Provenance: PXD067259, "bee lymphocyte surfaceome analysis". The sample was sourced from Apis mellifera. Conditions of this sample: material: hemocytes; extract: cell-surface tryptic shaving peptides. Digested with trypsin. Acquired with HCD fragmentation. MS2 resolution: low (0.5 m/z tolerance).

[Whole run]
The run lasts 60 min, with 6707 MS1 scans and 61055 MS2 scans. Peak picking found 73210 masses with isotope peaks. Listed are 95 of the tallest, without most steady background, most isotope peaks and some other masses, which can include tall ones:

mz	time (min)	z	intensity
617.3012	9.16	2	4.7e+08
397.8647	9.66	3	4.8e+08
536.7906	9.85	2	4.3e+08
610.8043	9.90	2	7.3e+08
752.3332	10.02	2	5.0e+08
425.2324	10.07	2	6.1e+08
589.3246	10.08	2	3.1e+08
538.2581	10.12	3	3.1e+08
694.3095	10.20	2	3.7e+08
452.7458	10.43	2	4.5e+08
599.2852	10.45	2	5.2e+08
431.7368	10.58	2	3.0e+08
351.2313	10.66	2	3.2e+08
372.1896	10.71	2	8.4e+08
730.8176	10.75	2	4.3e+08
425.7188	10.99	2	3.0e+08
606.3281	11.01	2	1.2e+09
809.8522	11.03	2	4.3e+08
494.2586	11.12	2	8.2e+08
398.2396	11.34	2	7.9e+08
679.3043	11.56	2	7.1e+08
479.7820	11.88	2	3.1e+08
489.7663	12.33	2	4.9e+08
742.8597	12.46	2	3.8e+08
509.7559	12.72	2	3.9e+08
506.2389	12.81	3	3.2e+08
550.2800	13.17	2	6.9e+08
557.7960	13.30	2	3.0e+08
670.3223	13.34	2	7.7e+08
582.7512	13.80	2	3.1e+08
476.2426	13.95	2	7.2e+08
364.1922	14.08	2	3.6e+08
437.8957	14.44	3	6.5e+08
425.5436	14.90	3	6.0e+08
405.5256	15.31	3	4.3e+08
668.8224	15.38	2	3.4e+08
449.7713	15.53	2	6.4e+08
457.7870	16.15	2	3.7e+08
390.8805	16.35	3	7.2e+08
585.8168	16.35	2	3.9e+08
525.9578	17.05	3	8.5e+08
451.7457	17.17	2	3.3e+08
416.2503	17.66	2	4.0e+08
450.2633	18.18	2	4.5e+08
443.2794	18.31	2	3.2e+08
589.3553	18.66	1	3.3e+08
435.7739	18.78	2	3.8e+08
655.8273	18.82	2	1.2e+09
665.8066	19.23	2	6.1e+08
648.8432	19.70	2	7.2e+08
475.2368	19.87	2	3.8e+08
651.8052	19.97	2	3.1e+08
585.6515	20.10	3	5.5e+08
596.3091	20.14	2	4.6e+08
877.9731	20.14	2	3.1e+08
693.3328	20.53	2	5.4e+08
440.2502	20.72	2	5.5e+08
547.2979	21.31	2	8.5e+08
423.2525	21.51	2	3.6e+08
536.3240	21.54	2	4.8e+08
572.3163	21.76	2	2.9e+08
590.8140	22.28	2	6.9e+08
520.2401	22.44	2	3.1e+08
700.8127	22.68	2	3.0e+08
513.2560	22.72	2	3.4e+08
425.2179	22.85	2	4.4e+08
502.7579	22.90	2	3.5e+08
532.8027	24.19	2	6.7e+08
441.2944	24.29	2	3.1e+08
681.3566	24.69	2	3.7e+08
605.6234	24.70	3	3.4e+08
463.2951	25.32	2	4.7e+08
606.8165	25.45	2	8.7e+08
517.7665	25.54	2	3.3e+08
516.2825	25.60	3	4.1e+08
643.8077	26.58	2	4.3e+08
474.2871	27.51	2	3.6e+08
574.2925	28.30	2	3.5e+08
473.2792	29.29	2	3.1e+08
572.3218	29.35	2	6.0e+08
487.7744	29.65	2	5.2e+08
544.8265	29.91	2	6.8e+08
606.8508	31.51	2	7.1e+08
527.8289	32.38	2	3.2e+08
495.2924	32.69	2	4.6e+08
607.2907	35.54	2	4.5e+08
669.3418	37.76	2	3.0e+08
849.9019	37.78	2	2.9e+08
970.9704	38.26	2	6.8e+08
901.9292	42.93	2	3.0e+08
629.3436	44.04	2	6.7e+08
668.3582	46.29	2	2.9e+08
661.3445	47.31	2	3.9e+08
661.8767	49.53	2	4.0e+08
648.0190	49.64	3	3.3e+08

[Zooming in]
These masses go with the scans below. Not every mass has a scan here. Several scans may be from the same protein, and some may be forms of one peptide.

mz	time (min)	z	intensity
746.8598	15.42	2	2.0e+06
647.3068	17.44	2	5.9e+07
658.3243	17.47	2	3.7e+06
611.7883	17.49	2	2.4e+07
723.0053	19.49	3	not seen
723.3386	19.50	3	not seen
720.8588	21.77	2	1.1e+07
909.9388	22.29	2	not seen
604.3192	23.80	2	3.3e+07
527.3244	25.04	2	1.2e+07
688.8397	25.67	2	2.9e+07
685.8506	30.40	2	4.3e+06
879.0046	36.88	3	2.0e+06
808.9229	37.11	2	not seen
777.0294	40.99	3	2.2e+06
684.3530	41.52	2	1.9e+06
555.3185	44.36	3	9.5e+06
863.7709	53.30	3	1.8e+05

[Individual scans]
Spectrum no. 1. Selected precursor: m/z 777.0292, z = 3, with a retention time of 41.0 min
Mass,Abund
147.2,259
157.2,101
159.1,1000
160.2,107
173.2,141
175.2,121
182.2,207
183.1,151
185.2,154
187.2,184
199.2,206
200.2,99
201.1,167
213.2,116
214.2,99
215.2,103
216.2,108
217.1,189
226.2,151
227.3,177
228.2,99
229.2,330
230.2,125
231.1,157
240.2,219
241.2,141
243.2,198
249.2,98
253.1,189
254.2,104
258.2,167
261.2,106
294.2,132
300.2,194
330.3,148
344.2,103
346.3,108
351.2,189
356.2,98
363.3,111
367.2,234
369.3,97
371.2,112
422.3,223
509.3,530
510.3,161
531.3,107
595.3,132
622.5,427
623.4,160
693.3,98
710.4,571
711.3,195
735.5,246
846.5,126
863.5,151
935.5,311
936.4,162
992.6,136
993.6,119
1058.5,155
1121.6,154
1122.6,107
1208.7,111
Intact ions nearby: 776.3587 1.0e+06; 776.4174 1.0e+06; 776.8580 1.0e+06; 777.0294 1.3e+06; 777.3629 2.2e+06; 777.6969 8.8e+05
Assignment: DDINHDPQWSEEQIISAGFK
Match confidence: 99%
Not ruled out: none found
Source protein: Multifunctional protein ADE2 (LOC551966, A0A7M7RB19)
Matched peaks: 147.2 [y1]; 294.2 [y2]; 351.2 [y3]; 422.3 [y4]; 509.3 [y5]; 622.5 [y6]; 735.5 [y7]; 863.5 [y8]; 992.6 [y9]; 1208.7 [y11]; 231.1 [b2]; 344.2 [b3]; 595.3 [b5]; 710.4 [b6]; 935.5 [b8]; 846.5 [y8-NH3]; 693.3 [b6-NH3]; 1121.6 [b9 or y10]; 159.1 [imm W]; 510.3 [y5+i]; 623.4 [y6+i]; 711.3 [b6+i]

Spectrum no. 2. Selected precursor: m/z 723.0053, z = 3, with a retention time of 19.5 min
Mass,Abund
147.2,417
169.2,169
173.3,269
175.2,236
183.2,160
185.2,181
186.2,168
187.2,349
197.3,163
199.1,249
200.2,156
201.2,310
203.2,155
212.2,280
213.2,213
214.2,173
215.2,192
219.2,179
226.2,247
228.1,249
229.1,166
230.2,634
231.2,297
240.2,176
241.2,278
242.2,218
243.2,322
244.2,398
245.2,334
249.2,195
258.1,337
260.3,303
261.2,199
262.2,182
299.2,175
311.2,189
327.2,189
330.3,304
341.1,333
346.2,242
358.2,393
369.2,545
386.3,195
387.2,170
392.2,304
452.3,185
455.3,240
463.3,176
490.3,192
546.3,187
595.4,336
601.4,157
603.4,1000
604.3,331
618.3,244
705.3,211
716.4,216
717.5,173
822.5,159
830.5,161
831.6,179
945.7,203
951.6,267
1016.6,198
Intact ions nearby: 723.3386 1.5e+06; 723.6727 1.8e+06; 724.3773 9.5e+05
Assignment: SLEHQINEAEGENIGAEGNR
Match confidence: 99%
Not ruled out: none found
Source protein: Leucine-rich repeat-containing protein DDB_G0290503 isoform X1 (LOC102655980, A0A7M7IK94)
Matched peaks: 175.2 [y1]; 346.2 [y3]; 546.3 [y5]; 603.4 [y6]; 716.4 [y7]; 830.5 [y8]; 1016.6 [y10]; 201.2 [b2]; 330.3 [b3]; 595.4 [b5]; 822.5 [b7]; 951.6 [b8]; 183.2 [b2-H2O]; 173.3 [a2]; 604.3 [y6+i]

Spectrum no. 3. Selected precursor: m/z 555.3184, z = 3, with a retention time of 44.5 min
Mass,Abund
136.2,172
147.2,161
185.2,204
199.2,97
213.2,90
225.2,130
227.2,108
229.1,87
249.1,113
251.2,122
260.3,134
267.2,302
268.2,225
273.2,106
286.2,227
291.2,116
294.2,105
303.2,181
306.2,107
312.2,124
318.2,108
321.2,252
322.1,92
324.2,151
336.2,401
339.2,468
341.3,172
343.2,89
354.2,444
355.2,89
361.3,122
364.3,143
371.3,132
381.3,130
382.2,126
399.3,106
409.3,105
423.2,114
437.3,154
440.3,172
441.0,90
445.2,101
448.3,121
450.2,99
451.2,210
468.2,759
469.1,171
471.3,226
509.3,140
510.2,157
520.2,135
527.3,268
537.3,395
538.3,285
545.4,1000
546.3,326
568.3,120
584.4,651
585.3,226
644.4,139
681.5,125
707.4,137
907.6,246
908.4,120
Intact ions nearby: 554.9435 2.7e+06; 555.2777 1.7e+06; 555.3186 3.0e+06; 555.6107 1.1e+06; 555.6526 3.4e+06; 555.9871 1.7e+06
Assignment: GYLHLPPEIVPSTLK
Match confidence: 99%
Not ruled out: none found
Source protein: 40S ribosomal protein S10 (409552, A0A7M7RBF6)
Matched peaks: 147.2 [y1]; 260.3 [y2]; 361.3 [y3]; 448.3 [y4]; 545.4 [y5]; 273.2 [y5²⁺]; 644.4 [y6]; 471.3 [b4]; 584.4 [b5]; 681.5 [b6]; 341.3 [b6²⁺]; 907.6 [b8]; 306.2 [a3]; 136.2 [imm Y]; 546.3 [y5+i]; 585.3 [b5+i]; 908.4 [b8+i]

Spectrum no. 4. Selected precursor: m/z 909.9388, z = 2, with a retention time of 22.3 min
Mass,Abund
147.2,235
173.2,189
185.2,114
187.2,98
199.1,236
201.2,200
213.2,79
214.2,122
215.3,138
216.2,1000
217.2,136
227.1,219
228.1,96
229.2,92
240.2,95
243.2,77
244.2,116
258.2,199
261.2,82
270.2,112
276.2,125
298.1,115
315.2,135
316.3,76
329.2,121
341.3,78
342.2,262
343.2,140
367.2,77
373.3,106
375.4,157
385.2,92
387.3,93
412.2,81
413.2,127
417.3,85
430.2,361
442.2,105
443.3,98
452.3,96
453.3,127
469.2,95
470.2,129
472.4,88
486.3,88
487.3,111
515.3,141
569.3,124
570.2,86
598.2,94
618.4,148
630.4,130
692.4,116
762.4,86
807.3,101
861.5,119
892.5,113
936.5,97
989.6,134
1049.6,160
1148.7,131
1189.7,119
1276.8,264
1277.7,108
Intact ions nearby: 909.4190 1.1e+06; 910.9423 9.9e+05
Assignment: TNVDISSIQNENEVEK
Match confidence: 99%
Not ruled out: none found
Source protein: Leucine-rich repeat-containing protein DDB_G0290503 isoform X1 (LOC725251, A0A7M7IK75)
Matched peaks: 147.2 [y1]; 276.2 [y2]; 375.4 [y3]; 618.4 [y5]; 861.5 [y7]; 989.6 [y8]; 1189.7 [y10]; 1276.8 [y11]; 216.2 [b2]; 315.2 [b3]; 430.2 [b4]; 630.4 [b6]; 258.2 [y2-H2O]; 199.1 [b2-NH3]; 298.1 [b3-NH3]; 412.2 [b4-H2O]; 413.2 [b4-NH3]; 515.3 [a5]; 486.3 [y4-H2O or y8-H2O²⁺]; 1277.7 [y11+i]

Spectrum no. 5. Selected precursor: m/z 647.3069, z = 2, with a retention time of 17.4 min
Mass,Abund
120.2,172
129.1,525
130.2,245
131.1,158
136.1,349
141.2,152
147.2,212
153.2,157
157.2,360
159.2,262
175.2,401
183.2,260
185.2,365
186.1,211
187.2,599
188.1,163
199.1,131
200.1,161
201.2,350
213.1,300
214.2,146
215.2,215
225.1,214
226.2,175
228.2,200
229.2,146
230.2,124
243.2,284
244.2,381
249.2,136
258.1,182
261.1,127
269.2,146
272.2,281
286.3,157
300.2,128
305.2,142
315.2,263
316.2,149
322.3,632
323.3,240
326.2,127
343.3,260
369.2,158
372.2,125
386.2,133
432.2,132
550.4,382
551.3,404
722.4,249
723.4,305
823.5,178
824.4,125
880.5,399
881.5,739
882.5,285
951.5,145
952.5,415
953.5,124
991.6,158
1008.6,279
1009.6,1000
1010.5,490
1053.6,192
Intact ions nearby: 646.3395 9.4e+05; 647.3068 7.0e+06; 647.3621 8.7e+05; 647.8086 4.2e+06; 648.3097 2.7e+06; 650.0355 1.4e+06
Assignment: ADVGAGTGDVEFR
Match confidence: 99%
Not ruled out: none found
Source protein: 40S ribosomal protein S10 (409552, A0A7M7RBF6)
Matched peaks: 175.2 [y1]; 322.3 [y2]; 550.4 [y4]; 722.4 [y6]; 823.5 [y7]; 880.5 [y8]; 951.5 [y9]; 1008.6 [y10]; 187.2 [b2]; 286.3 [b3]; 343.3 [b4]; 157.2 [y1-H2O]; 305.2 [y2-NH3]; 159.2 [a2]; 258.1 [a3]; 315.2 [a4]; 120.2 [imm F]

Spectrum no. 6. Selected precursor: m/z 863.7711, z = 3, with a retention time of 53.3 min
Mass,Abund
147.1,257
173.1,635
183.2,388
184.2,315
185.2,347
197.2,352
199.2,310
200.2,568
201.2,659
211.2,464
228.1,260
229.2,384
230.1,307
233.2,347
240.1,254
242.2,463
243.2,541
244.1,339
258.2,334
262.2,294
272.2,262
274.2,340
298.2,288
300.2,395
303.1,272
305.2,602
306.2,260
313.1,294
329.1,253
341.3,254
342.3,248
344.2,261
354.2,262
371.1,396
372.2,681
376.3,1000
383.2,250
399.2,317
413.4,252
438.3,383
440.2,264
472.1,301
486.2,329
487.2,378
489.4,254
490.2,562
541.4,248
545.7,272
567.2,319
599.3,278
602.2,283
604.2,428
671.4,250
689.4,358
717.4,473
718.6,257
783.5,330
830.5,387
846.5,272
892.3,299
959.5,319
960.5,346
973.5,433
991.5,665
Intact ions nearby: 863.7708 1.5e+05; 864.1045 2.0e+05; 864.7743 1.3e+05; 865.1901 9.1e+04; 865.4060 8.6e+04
Assignment: ELM(+15.99)DDSANVVAEVLQEILDLASAK
Match confidence: 90%
Not ruled out: none found
Source protein: Leucine-rich repeat-containing protein DDB_G0290503 isoform X1 (LOC725251, A0A7M7IK75)
Matched peaks: 147.1 [y1]; 305.2 [y3]; 376.3 [y4]; 489.4 [y5]; 604.2 [y6]; 717.4 [y7]; 830.5 [y8]; 959.5 [y9]; 243.2 [b2]; 354.2 [b6²⁺]; 892.3 [b8]; 991.5 [b9]; 200.2 [y2-H2O]; 602.2 [b5-H2O]; 718.6 [y7+i]

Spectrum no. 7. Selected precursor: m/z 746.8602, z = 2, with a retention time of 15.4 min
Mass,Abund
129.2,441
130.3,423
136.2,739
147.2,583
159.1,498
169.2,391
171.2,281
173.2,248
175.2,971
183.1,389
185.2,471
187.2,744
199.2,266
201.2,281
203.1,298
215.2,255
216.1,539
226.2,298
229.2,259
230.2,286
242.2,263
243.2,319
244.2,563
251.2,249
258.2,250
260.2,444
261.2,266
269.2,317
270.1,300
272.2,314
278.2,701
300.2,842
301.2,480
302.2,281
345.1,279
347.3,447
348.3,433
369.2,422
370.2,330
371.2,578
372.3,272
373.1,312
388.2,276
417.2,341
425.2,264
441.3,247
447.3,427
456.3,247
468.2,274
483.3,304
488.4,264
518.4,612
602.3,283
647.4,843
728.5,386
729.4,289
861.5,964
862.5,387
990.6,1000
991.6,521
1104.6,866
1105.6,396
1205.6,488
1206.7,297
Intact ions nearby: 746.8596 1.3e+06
Assignment: VSTTNEDVETLER
Match confidence: 99%
Not ruled out: none found
Source protein: Leucine-rich repeat-containing protein DDB_G0290503 isoform X1 (LOC102655980, A0A7M7IK94)
Matched peaks: 175.2 [y1]; 417.2 [y3]; 518.4 [y4]; 647.4 [y5]; 861.5 [y7]; 990.6 [y8]; 1104.6 [y9]; 1205.6 [y10]; 187.2 [b2]; 169.2 [b2-H2O]; 159.1 [a2]; 260.2 [a3]; 862.5 [y7+i]; 991.6 [y8+i]; 1105.6 [y9+i]; 1206.7 [y10+i]

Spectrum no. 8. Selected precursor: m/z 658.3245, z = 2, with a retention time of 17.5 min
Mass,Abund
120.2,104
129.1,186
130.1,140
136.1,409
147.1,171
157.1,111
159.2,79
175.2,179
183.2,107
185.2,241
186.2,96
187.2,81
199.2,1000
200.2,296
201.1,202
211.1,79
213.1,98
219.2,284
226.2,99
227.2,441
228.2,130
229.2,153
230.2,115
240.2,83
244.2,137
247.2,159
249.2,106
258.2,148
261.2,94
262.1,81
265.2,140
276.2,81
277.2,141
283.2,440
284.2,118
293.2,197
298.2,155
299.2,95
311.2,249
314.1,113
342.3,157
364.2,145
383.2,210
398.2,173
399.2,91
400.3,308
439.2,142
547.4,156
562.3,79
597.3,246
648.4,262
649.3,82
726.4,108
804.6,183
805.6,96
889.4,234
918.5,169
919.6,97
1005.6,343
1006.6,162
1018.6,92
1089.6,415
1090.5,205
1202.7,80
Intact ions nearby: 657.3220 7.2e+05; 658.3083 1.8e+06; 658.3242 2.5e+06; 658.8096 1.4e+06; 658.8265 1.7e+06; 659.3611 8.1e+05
Assignment: ILAEYEGTYEK
Match confidence: 99%
Not ruled out: none found
Source protein: Multifunctional protein ADE2 (LOC551966, A0A7M7RB19)
Matched peaks: 147.1 [y1]; 276.2 [y2]; 439.2 [y3]; 597.3 [y5]; 726.4 [y6]; 889.4 [y7]; 1018.6 [y8]; 1089.6 [y9]; 1202.7 [y10]; 227.2 [b2]; 298.2 [b3]; 129.1 [y1-H2O]; 258.2 [y2-H2O]; 199.2 [a2]; 562.3 [a5]; 136.1 [imm Y]; 1090.5 [y9+i]

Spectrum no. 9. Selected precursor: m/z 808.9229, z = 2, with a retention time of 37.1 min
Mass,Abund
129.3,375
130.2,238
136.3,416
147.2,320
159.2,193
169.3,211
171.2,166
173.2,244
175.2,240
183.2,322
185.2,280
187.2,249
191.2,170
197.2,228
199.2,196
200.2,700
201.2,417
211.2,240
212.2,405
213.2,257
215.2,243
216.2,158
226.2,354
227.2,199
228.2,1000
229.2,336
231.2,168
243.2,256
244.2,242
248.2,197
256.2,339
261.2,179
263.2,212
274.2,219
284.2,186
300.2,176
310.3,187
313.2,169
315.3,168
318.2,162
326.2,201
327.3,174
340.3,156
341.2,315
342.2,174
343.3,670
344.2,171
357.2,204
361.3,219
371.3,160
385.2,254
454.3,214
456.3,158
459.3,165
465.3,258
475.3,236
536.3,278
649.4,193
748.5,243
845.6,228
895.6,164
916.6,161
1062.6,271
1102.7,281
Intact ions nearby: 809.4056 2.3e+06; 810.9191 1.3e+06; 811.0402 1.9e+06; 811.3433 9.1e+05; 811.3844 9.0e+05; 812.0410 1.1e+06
Assignment: NLDIVTEEDLNTIK
Match confidence: 99%
Not ruled out: none found
Source protein: Multifunctional protein ADE2 (LOC551966, A0A7M7RB19)
Matched peaks: 147.2 [y1]; 361.3 [y3]; 475.3 [y4]; 1062.6 [y9]; 228.2 [b2]; 343.3 [b3]; 456.3 [b4]; 129.3 [y1-H2O]; 243.2 [y2-NH3]; 211.2 [b2-NH3]; 326.2 [b3-NH3]; 200.2 [a2]; 315.3 [a3]

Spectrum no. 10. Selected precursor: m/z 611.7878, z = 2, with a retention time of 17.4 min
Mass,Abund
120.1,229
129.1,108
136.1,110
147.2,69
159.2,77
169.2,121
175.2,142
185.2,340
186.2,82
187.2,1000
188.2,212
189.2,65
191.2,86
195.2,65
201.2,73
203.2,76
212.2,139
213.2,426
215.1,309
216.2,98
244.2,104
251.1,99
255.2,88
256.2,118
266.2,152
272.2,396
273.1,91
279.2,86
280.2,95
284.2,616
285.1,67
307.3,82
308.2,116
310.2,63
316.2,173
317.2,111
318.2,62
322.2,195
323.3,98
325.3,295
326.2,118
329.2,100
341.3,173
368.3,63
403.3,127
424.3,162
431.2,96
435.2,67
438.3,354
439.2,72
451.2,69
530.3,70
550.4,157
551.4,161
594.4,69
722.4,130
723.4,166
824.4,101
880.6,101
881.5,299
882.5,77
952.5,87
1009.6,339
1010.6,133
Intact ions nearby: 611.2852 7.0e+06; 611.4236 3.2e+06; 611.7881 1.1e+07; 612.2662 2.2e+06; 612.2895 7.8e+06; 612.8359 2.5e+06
Compared with scan 5, the neutral mass is about 71.04 Da lighter. Shared peaks include that scan's y1, y2, y4, y6 and y8. Moved by the same mass: scan 5's b3 to 215.1 (b2 here), b4 to 272.2 (b3 here).
Assignment: DVGAGTGDVEFR
Match confidence: 99%
Not ruled out: none found
Source protein: 40S ribosomal protein S10 (409552, A0A7M7RBF6)
Matched peaks: 175.2 [y1]; 322.2 [y2]; 451.2 [y3]; 550.4 [y4]; 722.4 [y6]; 880.6 [y8]; 215.1 [b2]; 272.2 [b3]; 325.3 [b4-H2O]; 187.2 [a2]; 244.2 [a3]; 530.3 [a7]; 120.1 [imm F]

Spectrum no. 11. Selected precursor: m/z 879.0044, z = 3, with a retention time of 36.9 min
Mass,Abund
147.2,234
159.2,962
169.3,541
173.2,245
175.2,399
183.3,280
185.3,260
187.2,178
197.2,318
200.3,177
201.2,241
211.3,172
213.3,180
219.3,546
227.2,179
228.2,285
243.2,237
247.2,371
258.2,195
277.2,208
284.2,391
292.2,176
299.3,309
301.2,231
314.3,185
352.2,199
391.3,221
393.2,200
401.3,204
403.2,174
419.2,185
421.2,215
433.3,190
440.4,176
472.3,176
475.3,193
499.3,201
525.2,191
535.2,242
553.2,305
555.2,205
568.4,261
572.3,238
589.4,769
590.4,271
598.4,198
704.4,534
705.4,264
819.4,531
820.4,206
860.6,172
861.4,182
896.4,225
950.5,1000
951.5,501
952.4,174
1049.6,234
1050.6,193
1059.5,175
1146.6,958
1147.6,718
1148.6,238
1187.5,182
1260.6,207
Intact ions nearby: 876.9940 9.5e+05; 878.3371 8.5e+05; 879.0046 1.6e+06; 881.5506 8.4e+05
Assignment: unknown

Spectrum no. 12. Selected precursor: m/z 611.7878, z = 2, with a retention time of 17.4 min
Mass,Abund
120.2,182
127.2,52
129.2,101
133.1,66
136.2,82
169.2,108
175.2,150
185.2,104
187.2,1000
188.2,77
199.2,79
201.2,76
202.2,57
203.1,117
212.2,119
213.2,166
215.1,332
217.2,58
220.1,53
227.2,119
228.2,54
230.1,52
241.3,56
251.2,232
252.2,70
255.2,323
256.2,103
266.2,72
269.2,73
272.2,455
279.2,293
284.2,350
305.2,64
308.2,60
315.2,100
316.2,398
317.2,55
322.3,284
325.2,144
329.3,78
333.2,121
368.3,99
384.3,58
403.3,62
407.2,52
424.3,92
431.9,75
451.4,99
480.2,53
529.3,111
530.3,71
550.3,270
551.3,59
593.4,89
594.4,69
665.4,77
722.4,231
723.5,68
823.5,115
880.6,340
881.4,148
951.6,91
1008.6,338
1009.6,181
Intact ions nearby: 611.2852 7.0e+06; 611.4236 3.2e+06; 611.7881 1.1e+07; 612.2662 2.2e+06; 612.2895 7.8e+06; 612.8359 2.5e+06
The same precursor as scan 10 and at about the same time. The peaks in common include that scan's b2, b3, y1, y2, y3, y4, y6 and y8.
Assignment: DVGAGTGDVEFR
Match confidence: 99%
Not ruled out: none found
Source protein: 40S ribosomal protein S10 (409552, A0A7M7RBF6)
Matched peaks: 175.2 [y1]; 322.3 [y2]; 451.4 [y3]; 550.3 [y4]; 665.4 [y5]; 722.4 [y6]; 823.5 [y7]; 880.6 [y8]; 951.6 [y9]; 1008.6 [y10]; 215.1 [b2]; 272.2 [b3]; 305.2 [y2-NH3]; 403.3 [y7-H2O²⁺]; 325.2 [b4-H2O]; 187.2 [a2]; 315.2 [a4]; 120.2 [imm F]; 551.3 [y4+i]; 723.5 [y6+i]; 881.4 [y8+i]; 1009.6 [y10+i]

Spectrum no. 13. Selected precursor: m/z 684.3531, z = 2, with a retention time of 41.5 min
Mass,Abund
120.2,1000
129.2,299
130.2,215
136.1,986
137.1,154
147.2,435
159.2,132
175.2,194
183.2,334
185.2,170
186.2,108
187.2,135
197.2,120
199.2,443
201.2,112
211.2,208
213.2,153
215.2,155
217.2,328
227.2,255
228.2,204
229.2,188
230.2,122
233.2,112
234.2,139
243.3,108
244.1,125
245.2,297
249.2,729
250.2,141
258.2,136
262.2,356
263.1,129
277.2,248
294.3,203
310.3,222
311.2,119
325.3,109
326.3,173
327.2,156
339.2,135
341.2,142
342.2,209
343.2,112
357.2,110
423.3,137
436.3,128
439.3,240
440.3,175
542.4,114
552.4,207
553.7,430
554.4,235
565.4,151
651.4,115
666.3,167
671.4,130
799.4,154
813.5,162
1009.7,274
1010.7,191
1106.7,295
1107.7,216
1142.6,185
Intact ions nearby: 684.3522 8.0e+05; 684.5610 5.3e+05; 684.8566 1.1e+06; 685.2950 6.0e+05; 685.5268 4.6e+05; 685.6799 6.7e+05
Assignment: FNPPLQETFFK
Match confidence: 99%
Not ruled out: none found
Source protein: Multifunctional protein ADE2 (LOC551966, A0A7M7RB19)
Matched peaks: 147.2 [y1]; 294.3 [y2]; 542.4 [y4]; 671.4 [y5]; 799.4 [y6]; 1009.7 [y8]; 1106.7 [y9]; 553.7 [y9²⁺]; 262.2 [b2]; 129.2 [y1-H2O]; 423.3 [y3-H2O]; 244.1 [b2-H2O]; 245.2 [b2-NH3]; 341.2 [b3-H2O]; 342.2 [b3-NH3]; 439.3 [b4-NH3]; 552.4 [b5-NH3]; 234.2 [a2]; 1010.7 [y8+i]; 1107.7 [y9+i]

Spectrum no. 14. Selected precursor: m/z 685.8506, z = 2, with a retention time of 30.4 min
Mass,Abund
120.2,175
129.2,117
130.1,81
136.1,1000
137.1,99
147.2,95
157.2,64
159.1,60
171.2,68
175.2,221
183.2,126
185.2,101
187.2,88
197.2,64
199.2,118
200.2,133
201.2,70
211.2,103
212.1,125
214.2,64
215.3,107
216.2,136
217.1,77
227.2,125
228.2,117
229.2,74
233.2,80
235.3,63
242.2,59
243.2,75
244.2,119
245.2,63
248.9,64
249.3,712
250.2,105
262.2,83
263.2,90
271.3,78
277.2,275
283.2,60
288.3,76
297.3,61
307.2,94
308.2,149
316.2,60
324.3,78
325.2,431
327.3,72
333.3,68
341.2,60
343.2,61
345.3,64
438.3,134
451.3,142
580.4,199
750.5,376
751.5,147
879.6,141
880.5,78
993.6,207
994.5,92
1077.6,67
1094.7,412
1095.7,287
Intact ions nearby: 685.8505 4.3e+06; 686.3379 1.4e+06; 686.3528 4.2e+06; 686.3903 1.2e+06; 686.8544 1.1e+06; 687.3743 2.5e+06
Assignment: YLTNEGIEYLR
Match confidence: 99%
Not ruled out: none found
Source protein: 40S ribosomal protein S10 (409552, A0A7M7RBF6)
Matched peaks: 175.2 [y1]; 288.3 [y2]; 451.3 [y3]; 580.4 [y4]; 750.5 [y6]; 879.6 [y7]; 993.6 [y8]; 1094.7 [y9]; 277.2 [b2]; 157.2 [y1-H2O]; 271.3 [y2-NH3]; 1077.6 [y9-NH3]; 249.3 [a2]; 751.5 [y6+i]; 880.5 [y7+i]; 994.5 [y8+i]; 1095.7 [y9+i]

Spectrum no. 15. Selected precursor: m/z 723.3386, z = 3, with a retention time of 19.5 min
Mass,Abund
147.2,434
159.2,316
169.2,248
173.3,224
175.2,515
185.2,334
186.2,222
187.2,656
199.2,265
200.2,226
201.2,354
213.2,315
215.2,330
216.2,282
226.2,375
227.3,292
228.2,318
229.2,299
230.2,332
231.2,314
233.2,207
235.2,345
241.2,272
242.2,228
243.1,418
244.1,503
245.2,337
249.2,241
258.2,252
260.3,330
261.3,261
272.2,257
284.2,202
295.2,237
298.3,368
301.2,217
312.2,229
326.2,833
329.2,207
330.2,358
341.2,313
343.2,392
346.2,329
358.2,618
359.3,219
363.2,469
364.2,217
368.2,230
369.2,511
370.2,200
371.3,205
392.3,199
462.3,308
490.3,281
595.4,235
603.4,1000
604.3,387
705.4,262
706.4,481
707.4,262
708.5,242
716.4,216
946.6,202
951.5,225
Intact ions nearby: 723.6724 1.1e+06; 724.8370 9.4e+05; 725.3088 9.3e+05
Assignment: SLEHQINEAEGENIGAEGNR as its M+1 isotope
Match confidence: 98%
Not ruled out: none found
Source protein: Leucine-rich repeat-containing protein DDB_G0290503 isoform X1 (LOC102655980, A0A7M7IK94)
Matched peaks: 175.2 [y1]; 346.2 [y3]; 603.4 [y6]; 716.4 [y7]; 201.2 [b2]; 330.2 [b3]; 595.4 [b5]; 298.3 [b5²⁺]; 951.5 [b8]; 272.2 [y2-NH3]; 329.2 [y3-NH3]; 312.2 [b3-H2O]; 173.3 [a2]; 604.3 [y6+i]

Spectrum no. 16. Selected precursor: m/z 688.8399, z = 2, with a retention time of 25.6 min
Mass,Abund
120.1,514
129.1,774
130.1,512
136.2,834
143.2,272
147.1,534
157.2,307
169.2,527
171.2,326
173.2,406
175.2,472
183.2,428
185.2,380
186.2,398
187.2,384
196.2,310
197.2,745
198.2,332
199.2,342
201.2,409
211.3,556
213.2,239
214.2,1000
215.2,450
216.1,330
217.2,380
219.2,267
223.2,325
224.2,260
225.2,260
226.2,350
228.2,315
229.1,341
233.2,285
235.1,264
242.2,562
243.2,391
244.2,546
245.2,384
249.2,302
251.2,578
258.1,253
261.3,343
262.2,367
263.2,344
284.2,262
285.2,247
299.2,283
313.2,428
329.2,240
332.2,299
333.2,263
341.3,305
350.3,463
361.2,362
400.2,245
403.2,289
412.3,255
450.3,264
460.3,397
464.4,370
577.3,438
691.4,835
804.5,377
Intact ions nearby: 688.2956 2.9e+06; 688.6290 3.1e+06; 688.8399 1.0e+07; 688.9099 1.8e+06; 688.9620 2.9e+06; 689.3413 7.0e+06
Assignment: unidentified

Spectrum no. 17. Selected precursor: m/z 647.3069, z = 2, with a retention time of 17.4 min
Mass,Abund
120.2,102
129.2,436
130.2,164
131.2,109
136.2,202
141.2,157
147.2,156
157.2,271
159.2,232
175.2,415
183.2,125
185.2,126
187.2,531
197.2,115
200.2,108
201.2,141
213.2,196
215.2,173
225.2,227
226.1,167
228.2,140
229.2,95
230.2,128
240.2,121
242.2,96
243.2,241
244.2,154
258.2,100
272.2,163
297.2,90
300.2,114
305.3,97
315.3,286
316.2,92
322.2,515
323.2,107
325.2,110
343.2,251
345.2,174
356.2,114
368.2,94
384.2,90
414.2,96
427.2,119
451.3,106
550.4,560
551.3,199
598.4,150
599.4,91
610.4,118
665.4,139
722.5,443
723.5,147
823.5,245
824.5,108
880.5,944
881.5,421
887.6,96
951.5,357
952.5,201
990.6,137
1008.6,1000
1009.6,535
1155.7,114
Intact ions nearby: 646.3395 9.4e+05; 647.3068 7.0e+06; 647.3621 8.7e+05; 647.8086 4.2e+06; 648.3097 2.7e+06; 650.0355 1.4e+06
The same precursor as scan 5 and at about the same time. Shared peaks include scan 5's y1, y2, y4, y6, y7, y8, y9 and y10.
Assignment: ADVGAGTGDVEFR
Match confidence: 99%
Not ruled out: none found
Source protein: 40S ribosomal protein S10 (409552, A0A7M7RBF6)
Matched peaks: 175.2 [y1]; 322.2 [y2]; 451.3 [y3]; 550.4 [y4]; 665.4 [y5]; 722.5 [y6]; 823.5 [y7]; 880.5 [y8]; 951.5 [y9]; 1008.6 [y10]; 187.2 [b2]; 343.2 [b4]; 414.2 [b5]; 157.2 [y1-H2O]; 305.3 [y2-NH3]; 325.2 [b4-H2O]; 159.2 [a2]; 258.2 [a3]; 315.3 [a4]; 120.2 [imm F]; 551.3 [y4+i]; 723.5 [y6+i]; 824.5 [y7+i]; 881.5 [y8+i]; 952.5 [y9+i]; 1009.6 [y10+i]

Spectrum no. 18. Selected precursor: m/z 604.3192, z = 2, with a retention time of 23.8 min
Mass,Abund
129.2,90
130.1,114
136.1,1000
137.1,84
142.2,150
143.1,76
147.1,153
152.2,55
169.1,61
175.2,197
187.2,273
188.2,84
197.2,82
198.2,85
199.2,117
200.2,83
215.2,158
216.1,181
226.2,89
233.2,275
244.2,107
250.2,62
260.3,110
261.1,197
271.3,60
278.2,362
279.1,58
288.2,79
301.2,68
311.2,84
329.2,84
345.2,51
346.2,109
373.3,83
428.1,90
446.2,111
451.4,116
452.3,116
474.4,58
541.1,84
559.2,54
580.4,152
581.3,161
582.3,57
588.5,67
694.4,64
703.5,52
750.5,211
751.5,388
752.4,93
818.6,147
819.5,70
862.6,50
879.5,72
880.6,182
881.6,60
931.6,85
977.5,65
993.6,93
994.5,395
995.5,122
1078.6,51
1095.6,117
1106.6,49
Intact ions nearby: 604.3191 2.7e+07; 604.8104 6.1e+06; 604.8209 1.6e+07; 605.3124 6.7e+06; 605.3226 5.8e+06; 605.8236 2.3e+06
Compared with scan 14, the neutral mass is about 163.06 Da lighter. Shared peaks include that scan's y1, y2, y3, y4, y6, y7 and y8.
Assignment: LTNEGIEYLR
Match confidence: 99%
Not ruled out: none found
Source protein: 40S ribosomal protein S10 (409552, A0A7M7RBF6)
Matched peaks: 175.2 [y1]; 288.2 [y2]; 451.4 [y3]; 580.4 [y4]; 750.5 [y6]; 879.5 [y7]; 993.6 [y8]; 215.2 [b2]; 329.2 [b3]; 271.3 [y2-NH3]; 862.6 [y7-NH3]; 197.2 [b2-H2O]; 311.2 [b3-H2O]; 187.2 [a2]; 301.2 [a3]; 136.1 [imm Y]

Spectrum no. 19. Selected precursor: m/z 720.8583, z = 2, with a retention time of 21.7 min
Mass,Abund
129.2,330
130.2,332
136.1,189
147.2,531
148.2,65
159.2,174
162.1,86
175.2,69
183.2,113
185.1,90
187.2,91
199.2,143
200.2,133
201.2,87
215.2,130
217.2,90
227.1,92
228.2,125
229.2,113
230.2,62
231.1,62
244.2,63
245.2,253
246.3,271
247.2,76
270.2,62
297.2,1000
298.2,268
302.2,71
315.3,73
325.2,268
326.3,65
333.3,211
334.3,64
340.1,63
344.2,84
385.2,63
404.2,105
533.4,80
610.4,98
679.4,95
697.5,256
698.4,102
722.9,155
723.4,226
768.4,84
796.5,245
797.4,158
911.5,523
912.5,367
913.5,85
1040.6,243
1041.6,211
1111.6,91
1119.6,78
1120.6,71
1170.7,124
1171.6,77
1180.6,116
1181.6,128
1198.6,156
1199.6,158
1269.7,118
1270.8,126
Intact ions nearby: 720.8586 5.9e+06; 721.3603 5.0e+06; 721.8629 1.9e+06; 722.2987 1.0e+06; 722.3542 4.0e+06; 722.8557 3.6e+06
Assignment: no confident match

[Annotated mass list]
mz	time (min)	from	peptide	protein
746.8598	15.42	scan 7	VSTTNEDVETLER	Leucine-rich repeat-containing protein DDB_G0290503 isoform X1 (A0A7M7IK94)
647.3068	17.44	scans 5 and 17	ADVGAGTGDVEFR	40S ribosomal protein S10 (A0A7M7RBF6)
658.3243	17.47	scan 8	ILAEYEGTYEK	Multifunctional protein ADE2 (A0A7M7RB19)
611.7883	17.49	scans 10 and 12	DVGAGTGDVEFR	40S ribosomal protein S10 (A0A7M7RBF6)
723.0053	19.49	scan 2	SLEHQINEAEGENIGAEGNR	Leucine-rich repeat-containing protein DDB_G0290503 isoform X1 (A0A7M7IK94)
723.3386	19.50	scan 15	SLEHQINEAEGENIGAEGNR as its M+1 isotope	Leucine-rich repeat-containing protein DDB_G0290503 isoform X1 (A0A7M7IK94)
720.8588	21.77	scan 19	unassigned	-
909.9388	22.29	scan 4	TNVDISSIQNENEVEK	Leucine-rich repeat-containing protein DDB_G0290503 isoform X1 (A0A7M7IK75)
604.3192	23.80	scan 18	LTNEGIEYLR	40S ribosomal protein S10 (A0A7M7RBF6)
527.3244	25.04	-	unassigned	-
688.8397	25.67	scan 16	unassigned	-
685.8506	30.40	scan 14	YLTNEGIEYLR	40S ribosomal protein S10 (A0A7M7RBF6)
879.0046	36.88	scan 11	unassigned	-
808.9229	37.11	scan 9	NLDIVTEEDLNTIK	Multifunctional protein ADE2 (A0A7M7RB19)
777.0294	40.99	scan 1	DDINHDPQWSEEQIISAGFK	Multifunctional protein ADE2 (A0A7M7RB19)
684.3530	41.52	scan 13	FNPPLQETFFK	Multifunctional protein ADE2 (A0A7M7RB19)
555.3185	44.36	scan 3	GYLHLPPEIVPSTLK	40S ribosomal protein S10 (A0A7M7RBF6)
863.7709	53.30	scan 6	ELM(+15.99)DDSANVVAEVLQEILDLASAK	Leucine-rich repeat-containing protein DDB_G0290503 isoform X1 (A0A7M7IK75)

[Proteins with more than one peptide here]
- Scans 1, 8, 9 and 13: 4 peptides of Multifunctional protein ADE2 (LOC551966, A0A7M7RB19). These scans cover residues 118-148, 229-242 and 307-317 of its 420 residues.
- Scans 2, 7 and 15: 2 peptides of Leucine-rich repeat-containing protein DDB_G0290503 isoform X1 (LOC102655980, A0A7M7IK94). These scans cover residues 134-153 and 852-864 of its 2180 residues.
- Scans 3, 5, 10, 12, 14, 17 and 18: 5 peptides of 40S ribosomal protein S10 (409552, A0A7M7RBF6). These scans cover residues 68-93 and 138-150 of its 159 residues.
- Scans 4 and 6: 2 peptides of Leucine-rich repeat-containing protein DDB_G0290503 isoform X1 (LOC725251, A0A7M7IK75). These scans cover residues 637-652 and 922-945 of its 992 residues.